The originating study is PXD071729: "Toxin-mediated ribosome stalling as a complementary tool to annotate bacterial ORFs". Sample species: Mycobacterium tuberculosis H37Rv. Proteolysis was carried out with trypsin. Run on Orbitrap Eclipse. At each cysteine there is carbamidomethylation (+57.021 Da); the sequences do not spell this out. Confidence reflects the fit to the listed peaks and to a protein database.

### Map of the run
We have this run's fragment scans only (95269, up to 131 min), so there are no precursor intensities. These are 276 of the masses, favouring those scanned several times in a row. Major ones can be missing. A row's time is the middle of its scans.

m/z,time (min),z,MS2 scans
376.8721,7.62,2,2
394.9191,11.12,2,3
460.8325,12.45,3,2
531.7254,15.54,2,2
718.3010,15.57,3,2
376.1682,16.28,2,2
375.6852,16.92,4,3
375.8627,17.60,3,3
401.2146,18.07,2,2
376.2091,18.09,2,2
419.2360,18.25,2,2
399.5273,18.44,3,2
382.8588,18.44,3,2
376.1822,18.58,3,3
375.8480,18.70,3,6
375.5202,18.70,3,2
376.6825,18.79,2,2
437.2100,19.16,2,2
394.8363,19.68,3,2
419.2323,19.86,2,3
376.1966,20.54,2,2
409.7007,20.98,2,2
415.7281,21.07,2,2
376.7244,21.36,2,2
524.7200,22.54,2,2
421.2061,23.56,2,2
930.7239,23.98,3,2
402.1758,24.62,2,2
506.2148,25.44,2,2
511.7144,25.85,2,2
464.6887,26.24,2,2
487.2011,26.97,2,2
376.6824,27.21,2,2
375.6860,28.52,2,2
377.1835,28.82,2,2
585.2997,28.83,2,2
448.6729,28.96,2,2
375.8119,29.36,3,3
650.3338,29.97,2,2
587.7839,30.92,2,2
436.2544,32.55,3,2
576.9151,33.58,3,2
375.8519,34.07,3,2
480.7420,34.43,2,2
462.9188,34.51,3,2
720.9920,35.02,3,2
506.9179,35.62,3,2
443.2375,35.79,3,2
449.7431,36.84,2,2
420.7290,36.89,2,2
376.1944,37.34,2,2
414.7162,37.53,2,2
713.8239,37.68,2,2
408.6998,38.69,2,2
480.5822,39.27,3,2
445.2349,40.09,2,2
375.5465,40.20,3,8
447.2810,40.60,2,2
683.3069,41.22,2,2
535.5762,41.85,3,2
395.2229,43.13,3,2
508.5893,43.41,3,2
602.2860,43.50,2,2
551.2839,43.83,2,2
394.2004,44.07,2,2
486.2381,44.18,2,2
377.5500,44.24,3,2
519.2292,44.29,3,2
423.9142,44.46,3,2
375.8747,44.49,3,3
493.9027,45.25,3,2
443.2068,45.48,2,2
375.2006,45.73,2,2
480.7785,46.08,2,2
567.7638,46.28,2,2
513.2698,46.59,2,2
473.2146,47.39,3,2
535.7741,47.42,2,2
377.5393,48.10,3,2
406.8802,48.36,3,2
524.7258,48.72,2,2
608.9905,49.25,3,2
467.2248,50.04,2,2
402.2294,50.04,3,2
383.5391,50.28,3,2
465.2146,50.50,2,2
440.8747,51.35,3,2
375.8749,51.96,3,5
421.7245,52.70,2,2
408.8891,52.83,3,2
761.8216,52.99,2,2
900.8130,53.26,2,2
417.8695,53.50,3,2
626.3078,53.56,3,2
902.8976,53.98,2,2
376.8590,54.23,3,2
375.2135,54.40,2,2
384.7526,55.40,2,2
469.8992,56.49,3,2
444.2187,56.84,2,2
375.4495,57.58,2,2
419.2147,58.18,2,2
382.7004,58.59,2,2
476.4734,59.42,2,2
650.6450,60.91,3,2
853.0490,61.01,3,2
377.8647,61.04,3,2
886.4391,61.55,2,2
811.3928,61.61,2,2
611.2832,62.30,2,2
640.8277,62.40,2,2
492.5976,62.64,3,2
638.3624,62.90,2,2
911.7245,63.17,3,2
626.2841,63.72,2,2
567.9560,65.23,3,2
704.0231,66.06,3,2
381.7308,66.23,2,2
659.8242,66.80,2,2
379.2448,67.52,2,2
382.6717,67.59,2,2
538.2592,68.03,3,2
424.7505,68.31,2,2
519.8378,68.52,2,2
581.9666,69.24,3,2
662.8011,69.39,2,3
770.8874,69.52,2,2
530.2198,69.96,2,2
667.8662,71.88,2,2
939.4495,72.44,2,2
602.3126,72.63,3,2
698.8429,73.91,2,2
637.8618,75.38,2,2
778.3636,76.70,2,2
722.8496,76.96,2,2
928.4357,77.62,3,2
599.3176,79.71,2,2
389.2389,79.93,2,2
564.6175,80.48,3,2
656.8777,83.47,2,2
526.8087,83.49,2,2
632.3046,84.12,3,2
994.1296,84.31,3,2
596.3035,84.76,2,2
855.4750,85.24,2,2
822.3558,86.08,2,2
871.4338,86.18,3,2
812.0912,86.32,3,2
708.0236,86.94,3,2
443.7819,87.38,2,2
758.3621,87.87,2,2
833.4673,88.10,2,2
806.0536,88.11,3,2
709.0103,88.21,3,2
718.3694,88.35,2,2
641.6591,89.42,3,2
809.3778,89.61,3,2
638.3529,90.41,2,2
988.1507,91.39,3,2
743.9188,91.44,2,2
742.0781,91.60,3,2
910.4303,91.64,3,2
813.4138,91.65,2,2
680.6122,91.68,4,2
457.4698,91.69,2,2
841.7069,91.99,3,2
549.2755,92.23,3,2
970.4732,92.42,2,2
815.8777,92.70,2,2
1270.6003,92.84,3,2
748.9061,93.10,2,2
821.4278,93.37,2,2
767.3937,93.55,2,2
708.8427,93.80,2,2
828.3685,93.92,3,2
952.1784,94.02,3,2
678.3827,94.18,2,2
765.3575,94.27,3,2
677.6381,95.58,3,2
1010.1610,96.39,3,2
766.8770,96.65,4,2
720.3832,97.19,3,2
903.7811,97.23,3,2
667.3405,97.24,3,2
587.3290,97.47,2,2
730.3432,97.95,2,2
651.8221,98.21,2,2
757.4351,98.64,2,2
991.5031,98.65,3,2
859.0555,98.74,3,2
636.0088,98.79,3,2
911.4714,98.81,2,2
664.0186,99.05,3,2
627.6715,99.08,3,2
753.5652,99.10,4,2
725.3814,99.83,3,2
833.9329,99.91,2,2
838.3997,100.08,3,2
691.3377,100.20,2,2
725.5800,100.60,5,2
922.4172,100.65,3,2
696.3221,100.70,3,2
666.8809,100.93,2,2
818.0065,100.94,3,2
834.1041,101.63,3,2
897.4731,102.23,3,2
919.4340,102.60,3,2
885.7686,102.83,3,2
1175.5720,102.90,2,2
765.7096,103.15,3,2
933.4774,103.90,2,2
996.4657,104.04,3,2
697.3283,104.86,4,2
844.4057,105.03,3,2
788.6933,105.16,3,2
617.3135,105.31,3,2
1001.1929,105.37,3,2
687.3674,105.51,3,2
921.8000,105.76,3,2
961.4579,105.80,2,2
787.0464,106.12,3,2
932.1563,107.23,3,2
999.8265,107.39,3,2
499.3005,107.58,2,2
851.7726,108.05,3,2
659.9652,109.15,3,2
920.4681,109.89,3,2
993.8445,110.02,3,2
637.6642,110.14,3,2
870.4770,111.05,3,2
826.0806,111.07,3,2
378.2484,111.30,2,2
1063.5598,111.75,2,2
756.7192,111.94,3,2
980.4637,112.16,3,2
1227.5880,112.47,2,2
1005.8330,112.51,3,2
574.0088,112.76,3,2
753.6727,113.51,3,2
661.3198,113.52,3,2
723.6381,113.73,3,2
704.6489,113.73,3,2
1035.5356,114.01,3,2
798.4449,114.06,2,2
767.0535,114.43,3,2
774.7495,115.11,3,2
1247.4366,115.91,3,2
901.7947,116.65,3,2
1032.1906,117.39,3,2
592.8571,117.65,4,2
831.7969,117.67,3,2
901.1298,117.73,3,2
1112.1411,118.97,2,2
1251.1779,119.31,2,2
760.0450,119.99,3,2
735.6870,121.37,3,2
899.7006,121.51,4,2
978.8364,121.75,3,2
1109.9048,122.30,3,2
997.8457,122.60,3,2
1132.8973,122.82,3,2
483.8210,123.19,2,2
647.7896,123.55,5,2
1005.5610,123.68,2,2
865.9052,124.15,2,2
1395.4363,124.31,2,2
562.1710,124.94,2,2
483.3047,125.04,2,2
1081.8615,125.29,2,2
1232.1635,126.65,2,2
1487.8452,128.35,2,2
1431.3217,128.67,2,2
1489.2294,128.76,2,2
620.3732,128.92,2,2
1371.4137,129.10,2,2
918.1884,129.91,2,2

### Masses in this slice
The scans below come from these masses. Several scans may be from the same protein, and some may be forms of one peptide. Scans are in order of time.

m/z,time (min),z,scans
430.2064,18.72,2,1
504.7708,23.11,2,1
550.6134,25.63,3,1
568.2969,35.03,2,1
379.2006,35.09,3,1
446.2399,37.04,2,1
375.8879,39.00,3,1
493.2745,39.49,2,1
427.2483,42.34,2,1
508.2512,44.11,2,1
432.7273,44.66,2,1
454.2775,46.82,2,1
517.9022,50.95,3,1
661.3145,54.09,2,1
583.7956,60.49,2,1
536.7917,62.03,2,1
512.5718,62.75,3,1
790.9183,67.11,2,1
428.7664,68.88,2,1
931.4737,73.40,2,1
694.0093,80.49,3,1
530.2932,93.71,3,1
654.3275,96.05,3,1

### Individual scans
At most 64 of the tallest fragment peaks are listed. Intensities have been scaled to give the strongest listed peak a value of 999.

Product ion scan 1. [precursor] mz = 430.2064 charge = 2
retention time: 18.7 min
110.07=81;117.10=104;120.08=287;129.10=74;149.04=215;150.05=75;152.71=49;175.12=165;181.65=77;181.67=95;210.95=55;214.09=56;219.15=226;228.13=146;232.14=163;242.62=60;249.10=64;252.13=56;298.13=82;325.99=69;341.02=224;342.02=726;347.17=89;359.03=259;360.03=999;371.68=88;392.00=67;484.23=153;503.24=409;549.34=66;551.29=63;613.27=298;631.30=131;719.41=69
Fragment ions: 175.12 (y1 +R) | 232.14 (y2 +G) | 347.17 (y3 +D) | 484.23 (y4 +H) | 242.62 (y4^2) | 613.27 (y5 +E) | 298.13 (y5-H2O^2) | 219.15 (a2) | 110.07 (immonium H) | 120.08 (immonium F)
Top hit: FVEHDGR
Reliability: high, 99%
Protein: Phenyloxazoline synthase MbtB (mbtB, P9WQ63)

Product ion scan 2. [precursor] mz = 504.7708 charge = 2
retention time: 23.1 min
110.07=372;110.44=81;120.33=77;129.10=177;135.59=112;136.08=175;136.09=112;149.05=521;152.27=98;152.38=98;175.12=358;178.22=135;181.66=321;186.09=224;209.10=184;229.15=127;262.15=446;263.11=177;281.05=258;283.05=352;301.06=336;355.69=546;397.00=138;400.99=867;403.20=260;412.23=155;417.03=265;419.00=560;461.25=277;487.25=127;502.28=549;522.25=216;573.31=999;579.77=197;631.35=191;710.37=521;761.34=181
Fragment ions: 175.12 (y1 +R) | 403.20 (y4 +GGN) | 502.28 (y5 +V) | 573.31 (y6 +A) | 710.37 (y7 +H) | 355.69 (y7^2) | 412.23 (y8^2 +I) | 186.09 (b2 +AN) | 110.07 (immonium H)
Top hit: ANIHAVGGNR
Reliability: high, 99%
Protein: Phenyloxazoline synthase MbtB (mbtB, P9WQ63)

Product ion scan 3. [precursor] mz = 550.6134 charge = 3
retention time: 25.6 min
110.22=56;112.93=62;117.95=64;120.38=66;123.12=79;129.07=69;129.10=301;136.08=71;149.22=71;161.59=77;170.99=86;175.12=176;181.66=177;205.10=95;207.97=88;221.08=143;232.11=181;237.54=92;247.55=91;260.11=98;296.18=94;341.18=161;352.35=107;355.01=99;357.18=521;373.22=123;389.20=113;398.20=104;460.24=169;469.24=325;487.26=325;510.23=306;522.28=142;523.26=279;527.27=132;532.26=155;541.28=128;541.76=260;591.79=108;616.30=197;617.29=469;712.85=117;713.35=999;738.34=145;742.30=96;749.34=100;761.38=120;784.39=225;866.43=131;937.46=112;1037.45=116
Fragment ions: 175.12 (y1 +R) | 373.22 (y3 +PT) | 487.26 (y4 +N) | 616.30 (y5 +E) | 713.35 (y6 +P) | 357.18 (y6^2) | 784.39 (y7 +A) | 712.85 (y13^2) | 761.38 (y14^2 +P) | 129.07 (b2 +AG) | 469.24 (b5 +PDK) | 738.34 (b8 +GPD) | 866.43 (b9 +K) | 937.46 (b10 +A) | 460.24 (b10-H2O^2) | 341.18 (internal PDK) | 398.20 (internal GPDK)
Top hit: AGPDKGPDKAPENPTR
Reliability: high, 99%
Protein: TetR family transcriptional regulator (icaR, A0A0T9CT32)

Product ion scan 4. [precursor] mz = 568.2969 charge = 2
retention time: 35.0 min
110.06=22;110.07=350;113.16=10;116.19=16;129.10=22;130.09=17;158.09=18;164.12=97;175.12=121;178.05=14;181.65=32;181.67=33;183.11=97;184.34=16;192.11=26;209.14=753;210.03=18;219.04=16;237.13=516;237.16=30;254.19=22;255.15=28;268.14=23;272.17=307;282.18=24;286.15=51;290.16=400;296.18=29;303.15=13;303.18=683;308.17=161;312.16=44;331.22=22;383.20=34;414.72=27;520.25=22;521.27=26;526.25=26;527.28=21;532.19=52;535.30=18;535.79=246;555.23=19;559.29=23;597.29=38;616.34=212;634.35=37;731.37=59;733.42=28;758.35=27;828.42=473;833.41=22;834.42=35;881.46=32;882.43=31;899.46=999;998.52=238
Fragment ions: 175.12 (y1 +R) | 303.18 (y2 +Q) | 616.34 (y5 +VVD) | 731.37 (y6 +D) | 828.42 (y7 +P) | 414.72 (y7^2) | 899.46 (y8 +A) | 998.52 (y9 +V) | 237.13 (b2 +HV) | 308.17 (b3 +A) | 520.25 (b5 +PD) | 833.41 (b8 +VVD) | 158.09 (y1-NH3) | 286.15 (y2-NH3) | 881.46 (y8-H2O) | 882.43 (y8-NH3) | 290.16 (b3-H2O) | 209.14 (a2) | 559.29 (parent-H2O^2) | 312.16 (internal PDV) | 526.25 (internal PDVVD) | 110.07 (immonium H)
Top hit: HVAPDVVDQR
Reliability: high, 99%
Protein: Phenyloxazoline synthase MbtB (mbtB, P9WQ63)

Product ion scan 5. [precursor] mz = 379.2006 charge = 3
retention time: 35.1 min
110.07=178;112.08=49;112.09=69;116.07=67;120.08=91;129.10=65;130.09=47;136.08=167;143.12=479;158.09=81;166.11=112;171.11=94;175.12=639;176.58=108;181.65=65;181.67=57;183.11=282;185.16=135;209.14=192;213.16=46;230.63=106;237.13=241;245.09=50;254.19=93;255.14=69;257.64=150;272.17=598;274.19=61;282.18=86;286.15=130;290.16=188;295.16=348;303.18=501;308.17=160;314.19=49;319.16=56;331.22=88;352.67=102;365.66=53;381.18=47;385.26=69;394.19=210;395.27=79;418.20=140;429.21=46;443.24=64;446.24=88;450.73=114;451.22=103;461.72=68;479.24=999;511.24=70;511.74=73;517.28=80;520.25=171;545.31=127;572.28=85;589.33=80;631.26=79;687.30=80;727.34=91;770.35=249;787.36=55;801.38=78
Same neutral mass as scan 4, at another charge and at about the same time. The peaks in common include that scan's b2, b3, b5, y1 and y2.
Fragment ions: 175.12 (y1 +R) | 303.18 (y2 +Q) | 418.20 (y3 +D) | 517.28 (y4 +V) | 237.13 (b2 +HV) | 308.17 (b3 +A) | 520.25 (b5 +PD) | 158.09 (y1-NH3) | 286.15 (y2-NH3) | 290.16 (b3-H2O) | 209.14 (a2) | 110.07 (immonium H) | 112.09 (immonium R-NH3)
Top hit: HVAPDVVDQR
Reliability: high, 99%
Protein: Phenyloxazoline synthase MbtB (mbtB, P9WQ63)

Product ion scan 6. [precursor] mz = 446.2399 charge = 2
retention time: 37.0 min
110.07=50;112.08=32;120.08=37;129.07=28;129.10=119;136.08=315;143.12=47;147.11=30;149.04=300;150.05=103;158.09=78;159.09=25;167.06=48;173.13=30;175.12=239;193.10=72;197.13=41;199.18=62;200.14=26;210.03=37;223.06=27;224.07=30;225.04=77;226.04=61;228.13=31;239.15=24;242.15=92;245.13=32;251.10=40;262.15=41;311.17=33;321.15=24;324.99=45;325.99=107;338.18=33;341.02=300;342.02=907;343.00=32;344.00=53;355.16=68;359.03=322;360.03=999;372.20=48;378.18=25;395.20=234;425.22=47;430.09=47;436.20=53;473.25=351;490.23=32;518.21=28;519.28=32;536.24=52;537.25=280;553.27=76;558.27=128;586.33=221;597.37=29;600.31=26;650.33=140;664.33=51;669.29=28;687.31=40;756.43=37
Fragment ions: 175.12 (y1 +R) | 436.20 (y3 +NM(+15.99)) | 537.25 (y4 +T) | 650.33 (y5 +I) | 129.07 (b2 +AG) | 242.15 (b3 +L) | 158.09 (y1-NH3) | 372.20 (y3-CH4SO) | 473.25 (y4-CH4SO) | 586.33 (y5-CH4SO) | 756.43 (y7-CH4SO)
Top hit: AGLITNM(+15.99)R
Reliability: fairly high, 90%
Protein: Conserved protein (Rv0760c, I6WZD7)

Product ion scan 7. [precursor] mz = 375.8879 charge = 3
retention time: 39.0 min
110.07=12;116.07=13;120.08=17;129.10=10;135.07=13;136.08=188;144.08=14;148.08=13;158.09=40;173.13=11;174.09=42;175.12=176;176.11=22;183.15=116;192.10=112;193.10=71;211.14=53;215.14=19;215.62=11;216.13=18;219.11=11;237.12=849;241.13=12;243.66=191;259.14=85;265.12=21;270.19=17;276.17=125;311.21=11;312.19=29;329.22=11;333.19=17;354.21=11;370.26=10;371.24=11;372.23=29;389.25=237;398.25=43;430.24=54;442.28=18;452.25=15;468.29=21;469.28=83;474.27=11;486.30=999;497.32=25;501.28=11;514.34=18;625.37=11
Fragment ions: 175.12 (y1 +R) | 333.19 (y3 +SA) | 430.24 (y4 +P) | 215.62 (y4^2) | 501.28 (y5 +A) | 270.19 (b2 +RL) | 398.25 (b3 +Q) | 497.32 (b4 +V) | 625.37 (b5 +Q) | 158.09 (y1-NH3) | 370.26 (a3)
Top hit: RLQVQAPSAR
Reliability: fairly high, 90%
Protein: Phenyloxazoline synthase MbtB (mbtB, P9WQ63)

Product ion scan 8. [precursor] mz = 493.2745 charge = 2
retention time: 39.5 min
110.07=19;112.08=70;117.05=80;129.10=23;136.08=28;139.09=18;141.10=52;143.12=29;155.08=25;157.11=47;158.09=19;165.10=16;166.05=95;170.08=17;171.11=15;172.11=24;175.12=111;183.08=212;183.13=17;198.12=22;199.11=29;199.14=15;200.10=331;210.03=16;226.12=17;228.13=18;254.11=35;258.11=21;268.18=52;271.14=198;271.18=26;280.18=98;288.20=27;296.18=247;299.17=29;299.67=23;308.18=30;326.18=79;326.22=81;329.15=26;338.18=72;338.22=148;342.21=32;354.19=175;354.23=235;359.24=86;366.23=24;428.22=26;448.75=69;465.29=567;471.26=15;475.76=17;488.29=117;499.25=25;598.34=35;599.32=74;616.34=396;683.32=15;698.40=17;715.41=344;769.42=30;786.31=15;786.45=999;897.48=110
Fragment ions: 175.12 (y1 +R) | 288.20 (y2 +L) | 359.24 (y3 +A) | 488.29 (y4 +E) | 616.34 (y5 +Q) | 715.41 (y6 +V) | 786.45 (y7 +A) | 200.10 (b2 +AQ) | 271.14 (b3 +A) | 157.11 (y1-H2O) | 158.09 (y1-NH3) | 271.18 (y2-NH3) | 342.21 (y3-NH3) | 471.26 (y4-NH3) | 598.34 (y5-H2O) | 599.32 (y5-NH3) | 299.67 (y5-H2O^2) | 769.42 (y7-NH3) | 897.48 (y8-NH3) | 448.75 (y8-H2O^2) | 183.08 (b2-NH3) | 254.11 (b3-NH3) | 172.11 (a2) | 143.12 (internal AV-CO) | 171.11 (internal AV) | 228.13 (internal VQ) | 258.11 (internal QE) | 299.17 (internal QAV) | 329.15 (internal QEA) | 428.22 (internal AVQE)
Top hit: AQAVQEALR
Reliability: high, 99%
Protein: Phenyloxazoline synthase MbtB (mbtB, P9WQ63)

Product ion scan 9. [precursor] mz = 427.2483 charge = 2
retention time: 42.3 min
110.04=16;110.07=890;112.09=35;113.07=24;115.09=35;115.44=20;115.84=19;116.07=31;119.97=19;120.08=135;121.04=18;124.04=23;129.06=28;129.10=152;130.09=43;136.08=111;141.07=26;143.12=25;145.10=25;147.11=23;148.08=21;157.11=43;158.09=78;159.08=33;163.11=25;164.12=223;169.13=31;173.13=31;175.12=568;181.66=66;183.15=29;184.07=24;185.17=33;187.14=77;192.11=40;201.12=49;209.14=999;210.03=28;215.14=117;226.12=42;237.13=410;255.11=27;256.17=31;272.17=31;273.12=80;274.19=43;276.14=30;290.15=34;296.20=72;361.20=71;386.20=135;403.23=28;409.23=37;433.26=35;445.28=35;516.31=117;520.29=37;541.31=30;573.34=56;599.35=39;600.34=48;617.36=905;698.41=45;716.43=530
Fragment ions: 175.12 (y1 +R) | 290.15 (y2 +D) | 403.23 (y3 +L) | 516.31 (y4 +L) | 617.36 (y5 +T) | 716.43 (y6 +V) | 237.13 (b2 +HV) | 157.11 (y1-H2O) | 158.09 (y1-NH3) | 273.12 (y2-NH3) | 386.20 (y3-NH3) | 599.35 (y5-H2O) | 698.41 (y6-H2O) | 433.26 (b4-H2O) | 209.14 (a2) | 173.13 (internal VT-CO) | 187.14 (internal TL-CO) | 201.12 (internal VT) | 215.14 (internal TL) | 110.07 (immonium H) | 112.09 (immonium R-NH3)
Top hit: HVTLLDR
Reliability: high, 99%
Protein: Phenyloxazoline synthase MbtB (mbtB, P9WQ63)

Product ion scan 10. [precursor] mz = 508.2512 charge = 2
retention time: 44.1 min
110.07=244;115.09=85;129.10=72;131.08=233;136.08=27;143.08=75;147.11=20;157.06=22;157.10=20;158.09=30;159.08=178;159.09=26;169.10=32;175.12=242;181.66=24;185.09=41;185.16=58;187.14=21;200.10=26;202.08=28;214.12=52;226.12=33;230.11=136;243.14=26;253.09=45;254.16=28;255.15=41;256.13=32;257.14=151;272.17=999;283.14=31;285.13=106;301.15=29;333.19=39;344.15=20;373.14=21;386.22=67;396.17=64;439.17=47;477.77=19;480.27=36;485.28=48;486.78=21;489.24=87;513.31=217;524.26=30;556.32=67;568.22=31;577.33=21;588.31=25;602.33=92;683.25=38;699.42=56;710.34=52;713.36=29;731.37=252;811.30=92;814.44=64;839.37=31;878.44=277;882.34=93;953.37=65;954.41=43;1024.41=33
Fragment ions: 175.12 (y1 +R) | 489.24 (y5) | 602.33 (y6 +L) | 731.37 (y7 +E) | 878.44 (y8 +F) | 285.13 (b2 +HF) | 158.09 (y1-NH3) | 344.15 (y3-NH3) | 713.36 (y7-H2O) | 396.17 (b3-H2O) | 257.14 (a2) | 200.10 (internal GAA) | 110.07 (immonium H)
Top hit: HFELGAADR
Reliability: high, 99%
Protein: Phenyloxazoline synthase MbtB (mbtB, P9WQ63)
Likely co-fragmented peptide: SAAAAAGADEWHDPR, charge 3, m/z 508.90; its peaks: 159.08 (b2) | 230.11 (b3) | 272.17 (y2) | 301.15 (b4) | 524.26 (y4) | 710.34 (y5) | 954.41 (y7)

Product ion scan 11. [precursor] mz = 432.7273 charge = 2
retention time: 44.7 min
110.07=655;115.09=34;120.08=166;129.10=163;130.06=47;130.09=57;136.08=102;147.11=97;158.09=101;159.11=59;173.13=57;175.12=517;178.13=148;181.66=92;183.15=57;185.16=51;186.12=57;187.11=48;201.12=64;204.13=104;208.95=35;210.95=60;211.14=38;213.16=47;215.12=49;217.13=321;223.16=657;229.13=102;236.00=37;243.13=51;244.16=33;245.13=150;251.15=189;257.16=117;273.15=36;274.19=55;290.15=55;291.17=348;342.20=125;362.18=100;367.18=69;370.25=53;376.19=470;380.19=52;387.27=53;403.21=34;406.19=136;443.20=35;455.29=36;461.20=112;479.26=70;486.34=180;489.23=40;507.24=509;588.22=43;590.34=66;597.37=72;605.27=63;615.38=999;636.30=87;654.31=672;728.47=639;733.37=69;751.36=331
Fragment ions: 147.11 (y1 +K) | 204.13 (y2 +G) | 291.17 (y3 +S) | 406.19 (y4 +D) | 507.24 (y5 +T) | 654.31 (y6 +F) | 751.36 (y7 +P) | 376.19 (y7^2) | 211.14 (b2 +IP) | 129.10 (y1-H2O) | 130.09 (y1-NH3) | 186.12 (y2-H2O) | 187.11 (y2-NH3) | 273.15 (y3-H2O) | 489.23 (y5-H2O) | 636.30 (y6-H2O) | 367.18 (y7-H2O^2) | 183.15 (a2) | 461.20 (internal PFTD) | 120.08 (immonium F)
Top hit: IPFTDSGK
Reliability: high, 99%
Protein: Phenyloxazoline synthase MbtB (mbtB, P9WQ63)
Likely co-fragmented peptide: HIEVIVR, charge 2, m/z 433.27; its peaks: 175.12 (y1) | 251.15 (b2) | 274.19 (y2) | 380.19 (b3) | 387.27 (y3) | 479.26 (b4) | 486.34 (y4) | 615.38 (y5) | 728.47 (y6)

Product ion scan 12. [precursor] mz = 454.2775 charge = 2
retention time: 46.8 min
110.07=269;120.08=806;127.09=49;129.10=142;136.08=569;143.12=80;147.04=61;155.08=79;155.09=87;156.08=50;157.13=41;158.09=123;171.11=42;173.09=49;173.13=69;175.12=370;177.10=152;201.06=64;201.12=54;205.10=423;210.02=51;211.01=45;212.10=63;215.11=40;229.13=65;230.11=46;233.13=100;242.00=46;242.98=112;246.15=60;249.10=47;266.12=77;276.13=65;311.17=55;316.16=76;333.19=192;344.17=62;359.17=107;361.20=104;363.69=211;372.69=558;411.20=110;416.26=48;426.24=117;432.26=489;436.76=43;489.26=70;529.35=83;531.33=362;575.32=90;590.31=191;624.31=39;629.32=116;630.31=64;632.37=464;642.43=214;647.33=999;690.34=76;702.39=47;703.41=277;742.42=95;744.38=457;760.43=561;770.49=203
Fragment ions: 175.12 (y1 +R) | 246.15 (y2 +A) | 416.26 (y4 +GI) | 529.35 (y5 +I) | 642.43 (y6 +L) | 770.49 (y7 +Q) | 266.12 (b2 +HQ) | 158.09 (y1-NH3) | 229.13 (y2-NH3) | 249.10 (b2-NH3) | 361.20 (b3-H2O) | 110.07 (immonium H)
Top hit: HQLIGIAR
Reliability: high, 99%
Protein: TetR family transcriptional regulator (icaR, A0A0T9CT32)
Likely co-fragmented peptide: FGATVVSAR, charge 2, m/z 454.25; its peaks: 205.10 (b2) | 276.13 (b3) | 333.19 (y3) | 432.26 (y4) | 531.33 (y5) | 575.32 (b6) | 632.37 (y6) | 703.41 (y7) | 760.43 (y8)

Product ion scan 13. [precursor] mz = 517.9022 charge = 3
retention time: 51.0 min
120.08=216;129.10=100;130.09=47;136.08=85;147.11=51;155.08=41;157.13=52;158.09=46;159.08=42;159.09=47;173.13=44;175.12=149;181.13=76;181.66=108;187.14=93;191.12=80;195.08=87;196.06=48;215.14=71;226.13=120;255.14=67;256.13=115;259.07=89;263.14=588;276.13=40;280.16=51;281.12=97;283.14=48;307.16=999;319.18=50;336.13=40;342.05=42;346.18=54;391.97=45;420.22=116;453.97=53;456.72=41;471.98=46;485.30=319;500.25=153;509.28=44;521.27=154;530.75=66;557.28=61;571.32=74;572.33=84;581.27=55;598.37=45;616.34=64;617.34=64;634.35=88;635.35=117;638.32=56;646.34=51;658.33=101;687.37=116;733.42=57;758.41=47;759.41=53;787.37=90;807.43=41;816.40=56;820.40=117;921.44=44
Fragment ions: 175.12 (y1 +R) | 319.18 (y3 +SG) | 420.22 (y4 +T) | 557.28 (y5 +H) | 658.33 (y6 +T) | 787.37 (y7 +E) | 530.75 (y9^2 +SW) | 581.27 (y10^2 +T) | 158.09 (y1-NH3) | 259.07 (b2-H2O) | 159.09 (immonium W)
Top hit: EM(+15.99)LTSWETHTSGR picked at isotope +1
Reliability: fairly high, 90%
Protein: Phenyloxazoline synthase MbtB (mbtB, P9WQ63)

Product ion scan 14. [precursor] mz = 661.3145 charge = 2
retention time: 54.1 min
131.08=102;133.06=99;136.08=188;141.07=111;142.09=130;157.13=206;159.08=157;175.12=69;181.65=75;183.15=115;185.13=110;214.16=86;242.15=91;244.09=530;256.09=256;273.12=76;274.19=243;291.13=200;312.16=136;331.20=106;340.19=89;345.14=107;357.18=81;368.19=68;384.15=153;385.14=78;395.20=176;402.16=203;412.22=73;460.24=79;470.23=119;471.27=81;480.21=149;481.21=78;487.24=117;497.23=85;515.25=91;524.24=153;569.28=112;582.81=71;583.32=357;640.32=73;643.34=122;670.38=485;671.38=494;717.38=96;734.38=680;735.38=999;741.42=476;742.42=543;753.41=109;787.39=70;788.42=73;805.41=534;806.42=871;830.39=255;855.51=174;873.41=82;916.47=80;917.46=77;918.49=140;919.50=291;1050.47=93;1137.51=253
Fragment ions: 175.12 (y1 +R) | 274.19 (y2 +V) | 583.32 (y5 +PPD) | 830.39 (y7 +SC) | 497.23 (y8^2 +Y) | 1050.47 (y9 +G) | 1137.51 (y10 +S) | 185.13 (b2 +AL) | 157.13 (a2) | 136.08 (immonium Y)
Top hit: ALSGYSCPPDVR
Reliability: fairly high, 90%
Protein: Phenyloxazoline synthase MbtB (mbtB, P9WQ63)
Likely co-fragmented peptide: GTDQIAPLEM(+15.99)TK, charge 2, m/z 660.33; its peaks: 159.08 (b2) | 395.20 (y3) | 402.16 (b4) | 524.24 (y4) | 734.38 (y6) | 805.41 (y7)

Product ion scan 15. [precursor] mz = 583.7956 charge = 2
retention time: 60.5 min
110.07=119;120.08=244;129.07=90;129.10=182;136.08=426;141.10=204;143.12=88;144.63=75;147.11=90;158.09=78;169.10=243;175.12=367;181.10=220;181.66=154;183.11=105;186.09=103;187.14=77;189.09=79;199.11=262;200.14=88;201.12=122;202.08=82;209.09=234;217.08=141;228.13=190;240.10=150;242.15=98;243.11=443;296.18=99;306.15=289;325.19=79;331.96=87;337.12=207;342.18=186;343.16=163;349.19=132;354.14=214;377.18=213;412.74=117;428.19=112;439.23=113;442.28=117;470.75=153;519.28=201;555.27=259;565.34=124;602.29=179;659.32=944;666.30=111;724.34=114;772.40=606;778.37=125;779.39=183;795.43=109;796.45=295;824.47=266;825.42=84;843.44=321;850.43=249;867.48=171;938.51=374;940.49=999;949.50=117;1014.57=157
Fragment ions: 175.12 (y1 +R) | 439.23 (y3 +TY) | 602.29 (y4 +Y) | 659.32 (y5 +G) | 772.40 (y6 +L) | 843.44 (y7 +A) | 940.49 (y8 +P) | 470.75 (y8^2) | 519.28 (y9^2 +P) | 158.09 (y1-NH3) | 825.42 (y7-H2O) | 209.09 (b2-H2O) | 306.15 (b3-H2O) | 377.18 (b4-H2O) | 199.11 (a2) | 141.10 (internal PA-CO) | 169.10 (internal PA) | 242.15 (internal ALG) | 136.08 (immonium Y)
Top hit: EPPALGYTYR
Reliability: high, 99%
Protein: Phenyloxazoline synthase MbtB (mbtB, P9WQ63)
Likely co-fragmented peptide: VGADPEGVPGLR, charge 2, m/z 583.81; its peaks: 228.13 (b3) | 343.16 (b4) | 442.28 (y4) | 824.47 (y8)

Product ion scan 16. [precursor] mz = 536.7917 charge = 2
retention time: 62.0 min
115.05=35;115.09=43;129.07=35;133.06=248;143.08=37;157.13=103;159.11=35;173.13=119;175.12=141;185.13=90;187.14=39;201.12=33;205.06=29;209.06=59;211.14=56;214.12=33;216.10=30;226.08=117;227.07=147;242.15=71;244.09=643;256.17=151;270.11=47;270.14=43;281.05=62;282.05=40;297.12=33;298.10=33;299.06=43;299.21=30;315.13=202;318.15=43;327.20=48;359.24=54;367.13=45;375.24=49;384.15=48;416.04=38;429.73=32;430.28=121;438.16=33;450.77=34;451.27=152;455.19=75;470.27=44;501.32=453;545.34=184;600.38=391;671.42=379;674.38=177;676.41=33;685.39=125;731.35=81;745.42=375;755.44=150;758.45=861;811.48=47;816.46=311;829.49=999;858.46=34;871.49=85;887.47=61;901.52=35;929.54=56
Fragment ions: 175.12 (y1 +R) | 359.24 (y3 +AL) | 430.28 (y4 +A) | 501.32 (y5 +A) | 600.38 (y6 +V) | 671.42 (y7 +A) | 758.45 (y8 +S) | 829.49 (y9 +A) | 244.09 (b2 +DQ) | 315.13 (b3 +A) | 811.48 (y9-H2O) | 470.27 (y10-H2O^2) | 226.08 (b2-H2O) | 227.07 (b2-NH3) | 297.12 (b3-H2O) | 298.10 (b3-NH3) | 384.15 (b4-H2O) | 455.19 (b5-H2O) | 216.10 (a2) | 157.13 (internal AL-CO) | 185.13 (internal AL) | 214.12 (internal AAA) | 242.15 (internal AVA)
Top hit: DQASAVAAALR
Reliability: high, 99%
Protein: Phenyloxazoline synthase MbtB (mbtB, P9WQ63)
Likely co-fragmented peptide: AALAAEGITVR, charge 2, m/z 536.31; its peaks: 143.08 (b2) | 256.17 (b3) | 327.20 (b4) | 375.24 (y3) | 545.34 (y5) | 674.38 (y6) | 745.42 (y7) | 816.46 (y8) | 929.54 (y9)

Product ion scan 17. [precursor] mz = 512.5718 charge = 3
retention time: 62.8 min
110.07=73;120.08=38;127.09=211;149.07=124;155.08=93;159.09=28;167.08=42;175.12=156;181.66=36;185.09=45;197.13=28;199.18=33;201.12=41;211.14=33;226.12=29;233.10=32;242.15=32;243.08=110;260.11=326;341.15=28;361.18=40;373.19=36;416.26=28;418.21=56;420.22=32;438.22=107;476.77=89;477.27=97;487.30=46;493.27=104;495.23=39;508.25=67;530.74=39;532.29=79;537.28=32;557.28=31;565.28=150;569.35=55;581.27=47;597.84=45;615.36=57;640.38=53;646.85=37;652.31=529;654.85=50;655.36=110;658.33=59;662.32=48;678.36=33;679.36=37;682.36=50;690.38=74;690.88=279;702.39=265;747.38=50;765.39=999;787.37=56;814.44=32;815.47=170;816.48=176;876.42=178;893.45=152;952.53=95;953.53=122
Fragment ions: 175.12 (y1 +R) | 420.22 (y4 +TSG) | 557.28 (y5 +H) | 658.33 (y6 +T) | 787.37 (y7 +E) | 530.74 (y9^2 +SW) | 581.27 (y10^2 +T) | 243.08 (b2-H2O) | 233.10 (a2) | 110.07 (immonium H) | 159.09 (immonium W)
Top hit: EMLTSWETHTSGR picked at isotope +1
Reliability: fairly high, 90%
Protein: Phenyloxazoline synthase MbtB (mbtB, P9WQ63)

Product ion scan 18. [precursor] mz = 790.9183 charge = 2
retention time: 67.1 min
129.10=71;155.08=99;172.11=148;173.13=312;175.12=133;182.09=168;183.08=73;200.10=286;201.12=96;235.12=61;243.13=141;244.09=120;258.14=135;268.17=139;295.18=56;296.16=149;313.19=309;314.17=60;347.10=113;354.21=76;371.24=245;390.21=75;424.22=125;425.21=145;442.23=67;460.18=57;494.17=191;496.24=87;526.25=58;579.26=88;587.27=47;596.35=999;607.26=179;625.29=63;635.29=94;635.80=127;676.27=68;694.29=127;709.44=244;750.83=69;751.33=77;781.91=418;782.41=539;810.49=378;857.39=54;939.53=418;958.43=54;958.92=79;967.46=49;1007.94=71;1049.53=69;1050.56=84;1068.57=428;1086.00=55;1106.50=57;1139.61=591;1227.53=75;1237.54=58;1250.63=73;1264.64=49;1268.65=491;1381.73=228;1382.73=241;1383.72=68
Fragment ions: 175.12 (y1 +R) | 371.24 (y3 +PV) | 596.35 (y5 +PQ) | 709.44 (y6 +L) | 810.49 (y7 +T) | 939.53 (y8 +E) | 1068.57 (y9 +E) | 1139.61 (y10 +A) | 1268.65 (y11 +E) | 1381.73 (y12 +I) | 200.10 (b2 +QA) | 313.19 (b3 +I) | 442.23 (b4 +E) | 354.21 (y3-NH3) | 1050.56 (y9-H2O) | 1250.63 (y11-H2O) | 182.09 (b2-H2O) | 183.08 (b2-NH3) | 295.18 (b3-H2O) | 296.16 (b3-NH3) | 424.22 (b4-H2O) | 425.21 (b4-NH3) | 496.24 (b5-NH3) | 625.29 (b6-NH3) | 172.11 (a2) | 781.91 (parent-H2O^2) | 243.13 (internal IE) | 314.17 (internal AIE) | 782.41 (parent-H2O^2 M+1) | 1382.73 (y12 M+1)
Top hit: QAIEAEETLPQPVR
Reliability: high, 99%
Protein: Phenyloxazoline synthase MbtB (mbtB, P9WQ63)

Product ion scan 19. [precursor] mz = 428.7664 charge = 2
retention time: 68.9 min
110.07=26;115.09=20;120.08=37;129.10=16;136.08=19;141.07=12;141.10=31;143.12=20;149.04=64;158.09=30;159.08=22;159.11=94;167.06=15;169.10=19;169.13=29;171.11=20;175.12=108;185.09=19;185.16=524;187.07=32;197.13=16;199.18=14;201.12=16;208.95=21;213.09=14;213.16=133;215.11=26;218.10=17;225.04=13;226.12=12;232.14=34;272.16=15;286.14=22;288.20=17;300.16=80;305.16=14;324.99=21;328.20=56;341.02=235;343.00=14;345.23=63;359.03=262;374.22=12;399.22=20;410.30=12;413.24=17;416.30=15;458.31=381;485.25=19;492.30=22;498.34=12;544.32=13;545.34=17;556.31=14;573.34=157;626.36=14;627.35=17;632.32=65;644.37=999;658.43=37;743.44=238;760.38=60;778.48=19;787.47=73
Fragment ions: 175.12 (y1 +R) | 232.14 (y2 +G) | 345.23 (y3 +L) | 458.31 (y4 +I) | 573.34 (y5 +D) | 644.37 (y6 +A) | 743.44 (y7 +V) | 213.16 (b2 +IV) | 399.22 (b4 +AD) | 158.09 (y1-NH3) | 215.11 (y2-NH3) | 328.20 (y3-NH3) | 556.31 (y5-NH3) | 626.36 (y6-H2O) | 627.35 (y6-NH3) | 185.16 (a2) | 143.12 (internal VA-CO) | 159.08 (internal AD-CO) | 171.11 (internal VA) | 187.07 (internal AD) | 286.14 (internal VAD) | 300.16 (internal ADI) | 413.24 (internal ADIL)
Top hit: IVADILGR
Reliability: high, 99%
Protein: Phenyloxazoline synthase MbtB (mbtB, P9WQ63)

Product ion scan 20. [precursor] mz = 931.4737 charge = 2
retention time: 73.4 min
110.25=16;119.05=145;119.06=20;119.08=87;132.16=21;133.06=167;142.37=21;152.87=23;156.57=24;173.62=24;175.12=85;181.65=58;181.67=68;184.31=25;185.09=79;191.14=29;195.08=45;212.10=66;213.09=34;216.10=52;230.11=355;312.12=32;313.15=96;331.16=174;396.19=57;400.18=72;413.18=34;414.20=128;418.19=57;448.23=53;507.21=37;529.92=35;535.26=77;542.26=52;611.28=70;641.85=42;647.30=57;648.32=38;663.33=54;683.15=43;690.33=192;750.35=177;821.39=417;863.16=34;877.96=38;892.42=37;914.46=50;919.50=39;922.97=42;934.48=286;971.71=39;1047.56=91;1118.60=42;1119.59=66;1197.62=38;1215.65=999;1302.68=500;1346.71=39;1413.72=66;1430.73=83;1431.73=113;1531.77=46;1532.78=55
Fragment ions: 175.12 (y1 +R) | 448.23 (y3 +SW) | 535.26 (y4 +S) | 663.33 (y5 +Q) | 750.35 (y6 +S) | 821.39 (y7 +A) | 934.48 (y8 +I) | 1047.56 (y9 +L) | 1118.60 (y10 +A) | 1215.65 (y11 +P) | 1302.68 (y12 +S) | 1430.73 (y13 +Q) | 1531.77 (y14 +T) | 230.11 (b2 +TQ) | 331.16 (b3 +T) | 647.30 (b6 +TQS) | 1413.72 (y13-NH3) | 212.10 (b2-H2O) | 213.09 (b2-NH3) | 313.15 (b3-H2O) | 414.20 (b4-H2O) | 542.26 (b5-H2O) | 922.97 (parent-NH3^2) | 185.09 (internal SP) | 216.10 (internal QS) | 418.19 (internal TTQS) | 1431.73 (y13 M+1) | 1532.78 (y14 M+1)
Top hit: TQTTQSPALIASQSSWR
Reliability: high, 99%
Protein: Conserved protein (Rv0760c, I6WZD7)

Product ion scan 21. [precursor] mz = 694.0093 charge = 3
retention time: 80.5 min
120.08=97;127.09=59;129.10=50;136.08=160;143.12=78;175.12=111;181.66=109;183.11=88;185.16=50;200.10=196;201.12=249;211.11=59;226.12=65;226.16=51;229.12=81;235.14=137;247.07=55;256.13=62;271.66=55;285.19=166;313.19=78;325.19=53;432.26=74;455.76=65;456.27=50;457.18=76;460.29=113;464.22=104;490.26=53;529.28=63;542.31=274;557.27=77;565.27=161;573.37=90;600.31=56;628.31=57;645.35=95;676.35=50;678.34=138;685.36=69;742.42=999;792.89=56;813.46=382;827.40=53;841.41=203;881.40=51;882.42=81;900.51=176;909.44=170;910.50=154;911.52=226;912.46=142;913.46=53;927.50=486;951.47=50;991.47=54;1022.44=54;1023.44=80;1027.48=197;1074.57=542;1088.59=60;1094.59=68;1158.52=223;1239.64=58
Fragment ions: 175.12 (y1 +R) | 542.31 (y5) | 271.66 (y5^2) | 813.46 (y8 +SAL) | 910.50 (y9 +P) | 455.76 (y9^2) | 1094.59 (y11 +PS) | 313.19 (b4) | 285.19 (a4)
Top hit: LAAGDDAWDAPSPSALPAAQR
Reliability: fairly high, 90%
Protein: Phenyloxazoline synthase MbtB (mbtB, P9WQ63)
Likely co-fragmented peptide: AAGLFNAPASQLAR, charge 2, m/z 693.88; its peaks: 200.10 (b3) | 742.42 (y7) | 927.50 (y9) | 1074.57 (y10)

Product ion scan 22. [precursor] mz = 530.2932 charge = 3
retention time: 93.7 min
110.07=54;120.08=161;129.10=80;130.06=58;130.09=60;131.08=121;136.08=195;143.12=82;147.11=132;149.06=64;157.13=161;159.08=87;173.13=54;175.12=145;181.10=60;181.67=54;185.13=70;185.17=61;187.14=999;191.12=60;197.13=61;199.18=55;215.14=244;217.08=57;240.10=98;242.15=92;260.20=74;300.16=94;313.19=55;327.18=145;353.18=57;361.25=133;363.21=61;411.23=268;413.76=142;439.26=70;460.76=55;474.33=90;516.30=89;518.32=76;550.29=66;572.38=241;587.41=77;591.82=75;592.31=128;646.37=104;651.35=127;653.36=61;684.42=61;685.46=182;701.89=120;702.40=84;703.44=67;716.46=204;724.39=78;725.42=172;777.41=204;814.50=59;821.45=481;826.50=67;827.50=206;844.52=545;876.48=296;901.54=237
Fragment ions: 175.12 (y1 +R) | 516.30 (y4 +MIP) | 653.36 (y5 +H) | 327.18 (y5^2) | 724.39 (y6 +A) | 821.45 (y7 +P) | 411.23 (y7^2) | 460.76 (y8^2 +V) | 240.10 (b2-NH3) | 353.18 (b3-NH3) | 651.35 (b6-H2O) | 110.07 (immonium H)
Top hit: QQLADLVPAHMIPR
Reliability: fairly high, 90%
Protein: Phenyloxazoline synthase MbtB (mbtB, P9WQ63)

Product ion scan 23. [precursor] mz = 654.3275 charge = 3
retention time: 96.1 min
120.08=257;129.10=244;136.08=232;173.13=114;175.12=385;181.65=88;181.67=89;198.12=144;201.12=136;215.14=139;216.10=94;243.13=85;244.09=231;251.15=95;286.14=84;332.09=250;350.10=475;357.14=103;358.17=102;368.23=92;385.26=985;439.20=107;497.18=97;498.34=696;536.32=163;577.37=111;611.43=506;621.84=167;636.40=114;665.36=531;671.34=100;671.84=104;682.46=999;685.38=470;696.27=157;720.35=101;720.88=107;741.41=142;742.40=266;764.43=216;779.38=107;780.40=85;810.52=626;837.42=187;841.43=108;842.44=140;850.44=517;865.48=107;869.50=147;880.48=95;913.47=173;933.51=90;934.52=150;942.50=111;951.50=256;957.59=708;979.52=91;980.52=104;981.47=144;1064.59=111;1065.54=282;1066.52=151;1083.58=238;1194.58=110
Fragment ions: 175.12 (y1 +R) | 536.32 (y4 +TFI) | 665.36 (y5 +E) | 764.43 (y6 +V) | 865.48 (y7 +T) | 979.52 (y8 +N) | 286.14 (b3 +GVE) | 779.38 (y14-H2O^2) | 129.10 (a2) | 120.08 (immonium F) | 980.52 (y8 M+1)
Top hit: GVEVAHDAAMNTVETFIR picked at isotope +1
Reliability: fairly high, 90%
Protein: Phenyloxazoline synthase MbtB (mbtB, P9WQ63)

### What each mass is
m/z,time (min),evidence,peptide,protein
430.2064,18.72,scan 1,FVEHDGR,mbtB
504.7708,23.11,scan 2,ANIHAVGGNR,mbtB
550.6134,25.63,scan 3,AGPDKGPDKAPENPTR,icaR
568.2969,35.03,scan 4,HVAPDVVDQR,mbtB
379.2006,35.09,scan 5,HVAPDVVDQR,mbtB
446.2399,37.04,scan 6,AGLITNM(+15.99)R,Conserved protein (I6WZD7)
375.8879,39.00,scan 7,RLQVQAPSAR,mbtB
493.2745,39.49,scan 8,AQAVQEALR,mbtB
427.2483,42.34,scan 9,HVTLLDR,mbtB
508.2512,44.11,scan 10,HFELGAADR,mbtB
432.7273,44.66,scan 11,IPFTDSGK,mbtB
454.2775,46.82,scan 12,HQLIGIAR,icaR
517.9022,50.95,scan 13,EM(+15.99)LTSWETHTSGR picked at isotope +1,mbtB
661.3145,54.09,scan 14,ALSGYSCPPDVR,mbtB
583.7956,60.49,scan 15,EPPALGYTYR,mbtB
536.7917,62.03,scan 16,DQASAVAAALR,mbtB
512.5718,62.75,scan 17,EMLTSWETHTSGR picked at isotope +1,mbtB
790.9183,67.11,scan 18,QAIEAEETLPQPVR,mbtB
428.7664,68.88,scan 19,IVADILGR,mbtB
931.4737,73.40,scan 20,TQTTQSPALIASQSSWR,Conserved protein (I6WZD7)
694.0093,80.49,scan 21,LAAGDDAWDAPSPSALPAAQR,mbtB
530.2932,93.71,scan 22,QQLADLVPAHMIPR,mbtB
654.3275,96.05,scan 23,GVEVAHDAAMNTVETFIR picked at isotope +1,mbtB

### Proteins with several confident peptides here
- Scans 1, 2, 4, 5, 7, 8, 9, 10, 11, 13, 14, 15, 16, 17, 18, 19, 21, 22 and 23: 17 peptides of Phenyloxazoline synthase MbtB (mbtB, P9WQ63). These scans cover residues 184-193, 254-263, 267-280, 403-411, 516-536, 585-595, 707-733, 823-832, 915-921, 1003-1031, 1069-1076, 1343-1354, 1357-1366 and 1373-1385 of its 1414 residues.
- Scans 3 and 12: 2 peptides of TetR family transcriptional regulator (icaR, A0A0T9CT32). These scans cover residues 2-17 and 30-37 of its 219 residues.
- Scans 6 and 20: 2 peptides of Conserved protein (Rv0760c, I6WZD7). These scans cover residues 2-18 and 118-125 of its 139 residues.